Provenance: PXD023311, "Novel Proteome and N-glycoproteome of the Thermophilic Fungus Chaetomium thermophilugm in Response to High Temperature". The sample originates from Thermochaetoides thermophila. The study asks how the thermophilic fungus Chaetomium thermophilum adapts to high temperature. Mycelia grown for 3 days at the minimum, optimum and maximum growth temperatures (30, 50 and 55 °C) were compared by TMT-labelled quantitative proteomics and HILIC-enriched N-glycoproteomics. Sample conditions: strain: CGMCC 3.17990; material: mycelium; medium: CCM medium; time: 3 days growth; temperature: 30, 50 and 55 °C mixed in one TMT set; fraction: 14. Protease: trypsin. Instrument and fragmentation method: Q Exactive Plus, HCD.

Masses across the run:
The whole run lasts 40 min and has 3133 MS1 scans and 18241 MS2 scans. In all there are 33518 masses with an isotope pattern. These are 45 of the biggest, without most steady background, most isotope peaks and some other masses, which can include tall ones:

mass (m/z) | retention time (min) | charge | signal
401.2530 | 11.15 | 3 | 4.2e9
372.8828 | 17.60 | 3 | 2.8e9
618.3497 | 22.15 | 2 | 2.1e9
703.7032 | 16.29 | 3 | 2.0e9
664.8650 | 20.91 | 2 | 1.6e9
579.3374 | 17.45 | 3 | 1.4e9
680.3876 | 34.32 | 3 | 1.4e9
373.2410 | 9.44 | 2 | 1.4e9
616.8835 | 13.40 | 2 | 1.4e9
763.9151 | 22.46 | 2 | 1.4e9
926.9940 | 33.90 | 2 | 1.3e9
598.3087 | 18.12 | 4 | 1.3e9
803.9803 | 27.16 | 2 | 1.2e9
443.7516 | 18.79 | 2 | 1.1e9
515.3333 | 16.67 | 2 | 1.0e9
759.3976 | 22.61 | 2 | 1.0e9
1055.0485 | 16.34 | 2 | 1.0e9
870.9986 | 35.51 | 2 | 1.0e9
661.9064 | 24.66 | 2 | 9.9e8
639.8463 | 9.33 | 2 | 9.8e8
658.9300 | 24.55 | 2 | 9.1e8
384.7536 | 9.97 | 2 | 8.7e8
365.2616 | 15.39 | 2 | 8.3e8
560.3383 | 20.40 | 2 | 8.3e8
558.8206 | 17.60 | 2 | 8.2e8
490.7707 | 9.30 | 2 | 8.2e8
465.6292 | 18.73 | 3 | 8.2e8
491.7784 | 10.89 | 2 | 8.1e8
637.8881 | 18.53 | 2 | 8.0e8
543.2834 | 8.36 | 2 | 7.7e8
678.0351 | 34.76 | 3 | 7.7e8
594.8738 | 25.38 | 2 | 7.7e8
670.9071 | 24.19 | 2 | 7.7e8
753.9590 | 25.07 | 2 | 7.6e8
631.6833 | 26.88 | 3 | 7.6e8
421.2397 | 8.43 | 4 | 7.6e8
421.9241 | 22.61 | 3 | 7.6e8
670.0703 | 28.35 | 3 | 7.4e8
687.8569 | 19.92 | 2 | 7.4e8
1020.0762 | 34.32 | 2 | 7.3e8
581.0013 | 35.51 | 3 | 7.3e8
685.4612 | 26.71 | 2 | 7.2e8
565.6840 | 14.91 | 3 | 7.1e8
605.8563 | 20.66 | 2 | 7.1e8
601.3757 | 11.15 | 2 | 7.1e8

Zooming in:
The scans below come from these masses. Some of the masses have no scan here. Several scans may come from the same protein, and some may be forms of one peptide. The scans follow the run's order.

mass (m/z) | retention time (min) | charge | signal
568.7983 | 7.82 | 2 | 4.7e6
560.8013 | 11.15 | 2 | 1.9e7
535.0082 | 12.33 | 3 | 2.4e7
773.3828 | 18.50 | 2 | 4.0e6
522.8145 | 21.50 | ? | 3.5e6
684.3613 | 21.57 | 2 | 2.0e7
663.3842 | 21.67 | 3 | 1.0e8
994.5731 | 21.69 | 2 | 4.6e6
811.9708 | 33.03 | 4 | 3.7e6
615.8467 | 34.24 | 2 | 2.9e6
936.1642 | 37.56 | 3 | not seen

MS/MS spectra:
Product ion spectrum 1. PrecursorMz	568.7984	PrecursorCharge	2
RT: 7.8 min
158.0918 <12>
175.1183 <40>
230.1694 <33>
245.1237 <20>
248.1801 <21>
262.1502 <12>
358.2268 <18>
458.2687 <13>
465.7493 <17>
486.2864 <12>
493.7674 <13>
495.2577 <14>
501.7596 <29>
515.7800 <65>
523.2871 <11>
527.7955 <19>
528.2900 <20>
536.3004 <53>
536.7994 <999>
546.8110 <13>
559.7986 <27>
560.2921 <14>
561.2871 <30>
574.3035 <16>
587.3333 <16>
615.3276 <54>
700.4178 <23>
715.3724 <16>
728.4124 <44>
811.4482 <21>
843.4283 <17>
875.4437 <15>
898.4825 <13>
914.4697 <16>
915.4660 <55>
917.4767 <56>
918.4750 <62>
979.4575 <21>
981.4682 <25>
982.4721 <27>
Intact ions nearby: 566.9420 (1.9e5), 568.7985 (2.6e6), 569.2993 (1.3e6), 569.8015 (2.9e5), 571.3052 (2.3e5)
Peaks accounted for:
m/z 175.1183: y1
m/z 262.1502: y2
m/z 358.2268: b1
m/z 486.2864: b2
m/z 615.3276: b3
m/z 728.4124: b4
m/z 875.4437: b5
m/z 158.0918: y1-NH3
m/z 245.1237: y2-NH3
m/z 458.2687: y4-CH4SO
m/z 715.3724: y6-CH4SO
m/z 811.4482: b5-CH4SO
m/z 898.4825: b6-CH4SO
m/z 587.3333: a3
m/z 700.4178: a4
m/z 536.7994: prec-CH4SO 2+
m/z 559.7986: prec-H2O 2+
m/z 230.1694: cleaved tag
Assignment: (+229.16)-QQELM(+15.99)SR (90%)
From: Valine--tRNA ligase, mitochondrial (CTHT_0011860, G0S102, Chaetomium thermophilum)

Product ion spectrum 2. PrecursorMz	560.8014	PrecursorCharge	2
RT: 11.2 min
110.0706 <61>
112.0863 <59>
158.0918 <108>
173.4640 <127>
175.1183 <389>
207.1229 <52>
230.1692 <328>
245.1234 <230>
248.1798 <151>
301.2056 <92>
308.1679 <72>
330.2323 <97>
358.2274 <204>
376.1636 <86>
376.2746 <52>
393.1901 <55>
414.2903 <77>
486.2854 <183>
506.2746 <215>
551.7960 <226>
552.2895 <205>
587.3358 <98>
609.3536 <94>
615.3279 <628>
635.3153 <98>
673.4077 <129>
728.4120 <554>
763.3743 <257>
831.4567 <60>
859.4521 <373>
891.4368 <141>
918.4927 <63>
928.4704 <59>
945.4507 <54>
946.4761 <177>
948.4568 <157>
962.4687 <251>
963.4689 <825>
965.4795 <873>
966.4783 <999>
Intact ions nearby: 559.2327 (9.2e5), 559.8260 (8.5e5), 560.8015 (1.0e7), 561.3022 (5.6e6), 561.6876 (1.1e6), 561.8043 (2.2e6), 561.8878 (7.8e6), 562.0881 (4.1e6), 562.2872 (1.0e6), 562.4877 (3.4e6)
Compared with scan 1, the neutral mass is about 15.99 Da lighter. The peaks in common include that scan's b1, b2, b3, b4 and y1. Shifted by that mass: scan 1's b5 to 859.4521.
Peaks accounted for:
m/z 175.1183: y1
m/z 393.1901: y3
m/z 506.2746: y4
m/z 635.3153: y5
m/z 763.3743: y6
m/z 358.2274: b1
m/z 486.2854: b2
m/z 615.3279: b3
m/z 728.4120: b4
m/z 859.4521: b5
m/z 946.4761: b6
m/z 158.0918: y1-NH3
m/z 245.1234: y2-NH3
m/z 376.1636: y3-NH3
m/z 928.4704: b6-H2O
m/z 330.2323: a1
m/z 587.3358: a3
m/z 831.4567: a5
m/z 918.4927: a6
m/z 551.7960: prec-H2O 2+
m/z 552.2895: prec-NH3 2+
m/z 112.0863: imm R-NH3
m/z 230.1692: cleaved tag
Assignment: (+229.16)-QQELMSR (99%)
From: Valine--tRNA ligase, mitochondrial (CTHT_0011860, G0S102, Chaetomium thermophilum)

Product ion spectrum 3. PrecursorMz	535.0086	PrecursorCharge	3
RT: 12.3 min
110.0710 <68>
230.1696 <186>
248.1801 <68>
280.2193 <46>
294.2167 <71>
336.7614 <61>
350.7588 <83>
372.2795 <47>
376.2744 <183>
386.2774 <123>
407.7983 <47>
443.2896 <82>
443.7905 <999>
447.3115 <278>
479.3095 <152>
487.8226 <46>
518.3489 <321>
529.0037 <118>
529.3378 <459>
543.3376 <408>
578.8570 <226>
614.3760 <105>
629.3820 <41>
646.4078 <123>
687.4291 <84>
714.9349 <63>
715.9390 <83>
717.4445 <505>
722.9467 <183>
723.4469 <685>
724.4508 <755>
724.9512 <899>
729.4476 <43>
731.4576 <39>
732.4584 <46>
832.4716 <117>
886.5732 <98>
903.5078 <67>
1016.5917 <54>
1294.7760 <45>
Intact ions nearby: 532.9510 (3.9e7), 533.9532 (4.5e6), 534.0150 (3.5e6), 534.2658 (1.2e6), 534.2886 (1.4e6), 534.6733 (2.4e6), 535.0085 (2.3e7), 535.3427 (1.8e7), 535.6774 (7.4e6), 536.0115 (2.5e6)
Peaks accounted for:
m/z 376.2744: y1
m/z 447.3115: y2
m/z 518.3489: y3
m/z 646.4078: y4
m/z 717.4445: y5
m/z 832.4716: y6
m/z 903.5078: y7
m/z 1016.5917: y8
m/z 294.2167: b1 2+
m/z 350.7588: b2 2+
m/z 386.2774: b3 2+
m/z 886.5732: b4
m/z 443.7905: b4 2+
m/z 479.3095: b5 2+
m/z 543.3376: b6 2+
m/z 578.8570: b7 2+
m/z 614.3760: b8 2+
m/z 629.3820: y4-NH3
m/z 529.0037: prec-H2O 3+
m/z 529.3378: prec-NH3 3+
m/z 230.1696: cleaved tag
Assignment: (+229.16)-K(+229.16)LADAQAAK(+229.16) (99%)
From: Valine--tRNA ligase, mitochondrial (CTHT_0011860, G0S102, Chaetomium thermophilum)

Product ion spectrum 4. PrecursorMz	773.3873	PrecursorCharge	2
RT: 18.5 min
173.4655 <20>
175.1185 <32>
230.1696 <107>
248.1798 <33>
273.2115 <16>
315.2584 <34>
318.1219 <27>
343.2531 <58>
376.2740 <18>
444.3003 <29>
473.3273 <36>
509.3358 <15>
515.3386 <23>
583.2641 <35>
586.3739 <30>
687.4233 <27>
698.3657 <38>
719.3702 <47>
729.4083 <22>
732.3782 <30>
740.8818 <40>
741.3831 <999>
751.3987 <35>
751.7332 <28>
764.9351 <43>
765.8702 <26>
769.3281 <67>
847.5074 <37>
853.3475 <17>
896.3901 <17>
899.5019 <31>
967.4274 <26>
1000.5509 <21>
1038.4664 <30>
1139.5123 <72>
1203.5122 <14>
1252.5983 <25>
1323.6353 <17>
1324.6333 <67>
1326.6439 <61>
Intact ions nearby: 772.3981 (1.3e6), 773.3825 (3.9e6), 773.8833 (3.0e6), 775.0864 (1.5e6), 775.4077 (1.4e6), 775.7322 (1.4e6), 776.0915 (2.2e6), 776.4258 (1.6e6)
Peaks accounted for:
m/z 175.1185: y1
m/z 583.2641: y4
m/z 1203.5122: y10
m/z 343.2531: b1
m/z 444.3003: b2
m/z 515.3386: b3
m/z 586.3739: b4
m/z 687.4233: b5
m/z 318.1219: y2-NH3
m/z 896.3901: y7-CH4SO
m/z 967.4274: y8-CH4SO
m/z 1038.4664: y9-CH4SO
m/z 1139.5123: y10-CH4SO
m/z 899.5019: b7-CH4SO
m/z 1000.5509: b8-CH4SO
m/z 315.2584: a1
m/z 741.3831: prec-CH4SO 2+
m/z 230.1696: cleaved tag
Assignment: (+229.16)-LTAATM(+15.99)ETFC(+57.02)R (90%)
From: Valine--tRNA ligase, mitochondrial (CTHT_0011860, G0S102, Chaetomium thermophilum)

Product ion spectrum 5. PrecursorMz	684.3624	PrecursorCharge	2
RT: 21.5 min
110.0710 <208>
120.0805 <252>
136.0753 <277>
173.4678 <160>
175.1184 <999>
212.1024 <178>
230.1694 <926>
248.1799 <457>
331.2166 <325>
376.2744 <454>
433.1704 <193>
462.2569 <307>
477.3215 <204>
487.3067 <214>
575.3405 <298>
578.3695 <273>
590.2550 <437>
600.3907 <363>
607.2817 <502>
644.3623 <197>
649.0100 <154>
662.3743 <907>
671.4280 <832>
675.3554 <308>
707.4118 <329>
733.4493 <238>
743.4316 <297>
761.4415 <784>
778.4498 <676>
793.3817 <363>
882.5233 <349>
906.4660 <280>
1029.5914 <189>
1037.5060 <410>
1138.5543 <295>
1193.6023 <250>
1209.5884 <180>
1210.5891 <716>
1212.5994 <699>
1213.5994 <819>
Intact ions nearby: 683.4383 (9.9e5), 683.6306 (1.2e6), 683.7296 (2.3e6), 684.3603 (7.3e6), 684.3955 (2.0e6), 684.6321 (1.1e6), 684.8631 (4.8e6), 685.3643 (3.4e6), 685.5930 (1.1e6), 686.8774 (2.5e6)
Peaks accounted for:
m/z 175.1184: y1
m/z 607.2817: y5
m/z 793.3817: y7
m/z 906.4660: y8
m/z 1037.5060: y9
m/z 331.2166: b1
m/z 462.2569: b2
m/z 575.3405: b3
m/z 662.3743: b4
m/z 761.4415: b5
m/z 1193.6023: b9
m/z 590.2550: y5-NH3
m/z 644.3623: b4-H2O
m/z 743.4316: b5-H2O
m/z 733.4493: a5
m/z 675.3554: prec-H2O 2+
m/z 433.1704: PGYD internal
m/z 136.0753: imm Y
m/z 230.1694: cleaved tag
Assignment: (+229.16)-TMLSVPGYDR (99%)
From: Valine--tRNA ligase, mitochondrial (CTHT_0011860, G0S102, Chaetomium thermophilum)

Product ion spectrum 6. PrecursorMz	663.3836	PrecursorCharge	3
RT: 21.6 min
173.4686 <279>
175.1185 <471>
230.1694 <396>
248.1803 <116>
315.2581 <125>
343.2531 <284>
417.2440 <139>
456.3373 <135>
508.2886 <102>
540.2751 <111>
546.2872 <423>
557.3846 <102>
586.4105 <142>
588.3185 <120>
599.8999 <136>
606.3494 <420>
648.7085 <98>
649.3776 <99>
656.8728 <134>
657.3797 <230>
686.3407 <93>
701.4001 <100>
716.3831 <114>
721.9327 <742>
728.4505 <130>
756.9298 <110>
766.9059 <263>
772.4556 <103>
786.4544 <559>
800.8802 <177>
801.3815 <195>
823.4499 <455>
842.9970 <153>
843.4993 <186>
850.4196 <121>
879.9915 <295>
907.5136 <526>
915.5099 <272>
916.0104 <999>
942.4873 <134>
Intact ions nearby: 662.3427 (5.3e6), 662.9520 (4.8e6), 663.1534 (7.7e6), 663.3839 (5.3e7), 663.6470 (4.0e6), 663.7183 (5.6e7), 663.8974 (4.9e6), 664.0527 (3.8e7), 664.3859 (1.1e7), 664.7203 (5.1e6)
Peaks accounted for:
m/z 175.1185: y1
m/z 417.2440: y3
m/z 546.2872: y4
m/z 716.3831: y10 2+
m/z 766.9059: y11 2+
m/z 823.4499: y12 2+
m/z 343.2531: b1
m/z 456.3373: b2
m/z 557.3846: b3
m/z 728.4505: b5
m/z 599.8999: b7 2+
m/z 721.9327: b9 2+
m/z 786.4544: b10 2+
m/z 842.9970: b11 2+
m/z 907.5136: b12 2+
m/z 315.2581: a1
m/z 657.3797: prec-H2O 3+
m/z 230.1694: cleaved tag
m/z 843.4993: b11 2+ isotope
Assignment: (+229.16)-LLTGNLK(+229.16)EDEIER (99%)
From: Valine--tRNA ligase, mitochondrial (CTHT_0011860, G0S102, Chaetomium thermophilum)

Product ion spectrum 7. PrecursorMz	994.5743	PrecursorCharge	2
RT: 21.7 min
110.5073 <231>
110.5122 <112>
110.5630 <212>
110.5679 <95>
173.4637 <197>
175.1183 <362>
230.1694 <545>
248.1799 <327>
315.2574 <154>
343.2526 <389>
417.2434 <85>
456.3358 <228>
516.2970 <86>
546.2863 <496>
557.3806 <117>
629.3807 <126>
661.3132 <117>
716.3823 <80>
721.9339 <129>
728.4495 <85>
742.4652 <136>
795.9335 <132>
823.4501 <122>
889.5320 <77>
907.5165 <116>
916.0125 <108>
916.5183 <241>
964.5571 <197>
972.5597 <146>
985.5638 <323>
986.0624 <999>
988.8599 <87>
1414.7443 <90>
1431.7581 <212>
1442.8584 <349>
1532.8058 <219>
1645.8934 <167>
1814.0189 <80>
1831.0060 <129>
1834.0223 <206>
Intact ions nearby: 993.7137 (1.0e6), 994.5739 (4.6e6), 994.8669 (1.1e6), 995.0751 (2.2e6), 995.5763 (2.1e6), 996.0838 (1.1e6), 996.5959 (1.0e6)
Same neutral mass as scan 6, at another charge and at about the same time. The peaks in common include scan 6's b5, b9 2+, b12 2+, y1, y3, y4, y10 2+ and y12 2+.
Peaks accounted for:
m/z 175.1183: y1
m/z 417.2434: y3
m/z 546.2863: y4
m/z 661.3132: y5
m/z 1431.7581: y10
m/z 716.3823: y10 2+
m/z 1532.8058: y11
m/z 1645.8934: y12
m/z 823.4501: y12 2+
m/z 343.2526: b1
m/z 456.3358: b2
m/z 557.3806: b3
m/z 728.4495: b5
m/z 1442.8584: b9
m/z 721.9339: b9 2+
m/z 1814.0189: b12
m/z 907.5165: b12 2+
m/z 1414.7443: y10-NH3
m/z 315.2574: a1
m/z 985.5638: prec-H2O 2+
m/z 986.0624: prec-NH3 2+
m/z 230.1694: cleaved tag
Assignment: (+229.16)-LLTGNLK(+229.16)EDEIER (99%)
From: Valine--tRNA ligase, mitochondrial (CTHT_0011860, G0S102, Chaetomium thermophilum)

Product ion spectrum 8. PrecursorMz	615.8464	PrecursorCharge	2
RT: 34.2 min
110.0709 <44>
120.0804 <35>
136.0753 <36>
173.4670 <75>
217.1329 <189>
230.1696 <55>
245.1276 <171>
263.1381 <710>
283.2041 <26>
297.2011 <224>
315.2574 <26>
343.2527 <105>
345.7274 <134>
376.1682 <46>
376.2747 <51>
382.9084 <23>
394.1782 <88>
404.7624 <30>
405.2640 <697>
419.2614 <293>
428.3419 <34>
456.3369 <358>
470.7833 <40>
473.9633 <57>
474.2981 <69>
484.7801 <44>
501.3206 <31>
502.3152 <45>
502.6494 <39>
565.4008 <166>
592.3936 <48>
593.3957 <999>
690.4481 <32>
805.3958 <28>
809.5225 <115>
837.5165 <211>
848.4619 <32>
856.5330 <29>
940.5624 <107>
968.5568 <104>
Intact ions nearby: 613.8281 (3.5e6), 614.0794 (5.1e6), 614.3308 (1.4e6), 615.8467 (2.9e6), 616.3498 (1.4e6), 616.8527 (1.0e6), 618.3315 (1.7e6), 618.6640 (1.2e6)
Peaks accounted for:
m/z 263.1381: y2
m/z 394.1782: y3
m/z 343.2527: b1
m/z 456.3369: b2
m/z 593.3957: b3
m/z 690.4481: b4
m/z 345.7274: b4 2+
m/z 837.5165: b5
m/z 419.2614: b5 2+
m/z 968.5568: b6
m/z 484.7801: b6 2+
m/z 245.1276: y2-H2O
m/z 376.1682: y3-H2O
m/z 315.2574: a1
m/z 428.3419: a2
m/z 565.4008: a3
m/z 809.5225: a5
m/z 940.5624: a6
m/z 110.0709: imm H
m/z 120.0804: imm F
m/z 230.1696: cleaved tag
Assignment: (+229.16)-LLHPFMPF (99%)
From: Valine--tRNA ligase, mitochondrial (CTHT_0011860, G0S102, Chaetomium thermophilum)

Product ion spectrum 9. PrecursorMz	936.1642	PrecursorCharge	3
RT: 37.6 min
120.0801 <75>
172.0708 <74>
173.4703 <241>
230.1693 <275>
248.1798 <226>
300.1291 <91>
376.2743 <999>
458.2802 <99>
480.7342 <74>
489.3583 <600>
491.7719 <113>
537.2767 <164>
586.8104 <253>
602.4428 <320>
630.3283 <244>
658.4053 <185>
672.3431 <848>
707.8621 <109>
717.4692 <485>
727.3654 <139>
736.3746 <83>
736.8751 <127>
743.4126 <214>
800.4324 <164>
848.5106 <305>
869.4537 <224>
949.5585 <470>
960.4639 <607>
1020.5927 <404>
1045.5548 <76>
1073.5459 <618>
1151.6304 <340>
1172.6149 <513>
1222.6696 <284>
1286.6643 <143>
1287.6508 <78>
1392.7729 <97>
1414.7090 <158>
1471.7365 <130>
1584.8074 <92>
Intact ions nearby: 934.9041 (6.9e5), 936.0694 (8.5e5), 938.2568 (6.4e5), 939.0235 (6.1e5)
Peaks accounted for:
m/z 376.2743: y1
m/z 489.3583: y2
m/z 602.4428: y3
m/z 717.4692: y4
m/z 848.5106: y5
m/z 949.5585: y6
m/z 1020.5927: y7
m/z 1151.6304: y8
m/z 1222.6696: y9
m/z 1392.7729: y11
m/z 458.2802: b2
m/z 630.3283: b4
m/z 743.4126: b5
m/z 800.4324: b6
m/z 960.4639: b7
m/z 1073.5459: b8
m/z 1172.6149: b9
m/z 1286.6643: b10
m/z 1414.7090: b12
m/z 1471.7365: b13
m/z 1584.8074: b14
m/z 1045.5548: a8
m/z 172.0708: NG internal
m/z 300.1291: NGAG internal
m/z 230.1693: cleaved tag
Assignment: (+229.16)-LDGDIGC(+57.02)LVNGAGLAMATMDIIK(+229.16) (99%)
From: Succinate--CoA ligase [ADP-forming] subunit beta, mitochondrial (CTHT_0005390, G0RY46, Chaetomium thermophilum)

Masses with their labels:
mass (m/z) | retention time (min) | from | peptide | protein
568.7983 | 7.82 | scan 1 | (+229.16)-QQELM(+15.99)SR | Valine--tRNA ligase, mitochondrial (G0S102)
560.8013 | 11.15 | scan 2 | (+229.16)-QQELMSR | Valine--tRNA ligase, mitochondrial (G0S102)
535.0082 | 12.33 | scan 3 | (+229.16)-K(+229.16)LADAQAAK(+229.16) | Valine--tRNA ligase, mitochondrial (G0S102)
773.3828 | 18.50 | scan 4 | (+229.16)-LTAATM(+15.99)ETFC(+57.02)R | Valine--tRNA ligase, mitochondrial (G0S102)
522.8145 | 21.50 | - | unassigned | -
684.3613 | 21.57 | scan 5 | (+229.16)-TMLSVPGYDR | Valine--tRNA ligase, mitochondrial (G0S102)
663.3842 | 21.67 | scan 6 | (+229.16)-LLTGNLK(+229.16)EDEIER | Valine--tRNA ligase, mitochondrial (G0S102)
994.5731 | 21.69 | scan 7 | (+229.16)-LLTGNLK(+229.16)EDEIER | Valine--tRNA ligase, mitochondrial (G0S102)
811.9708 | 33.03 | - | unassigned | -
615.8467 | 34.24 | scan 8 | (+229.16)-LLHPFMPF | Valine--tRNA ligase, mitochondrial (G0S102)
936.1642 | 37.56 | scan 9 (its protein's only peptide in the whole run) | (+229.16)-LDGDIGC(+57.02)LVNGAGLAMATMDIIK(+229.16) | Succinate--CoA ligase [ADP-forming] subunit beta, mitochondrial (G0RY46) (rests on one peptide)

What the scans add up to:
- Scans 1, 2, 3, 4, 5, 6, 7 and 8: 6 peptides of Valine--tRNA ligase, mitochondrial (CTHT_0011860, G0S102, Chaetomium thermophilum). These scans cover residues 221-231, 269-278, 654-666, 823-830, 986-992 and 1009-1017 of its 1037 residues.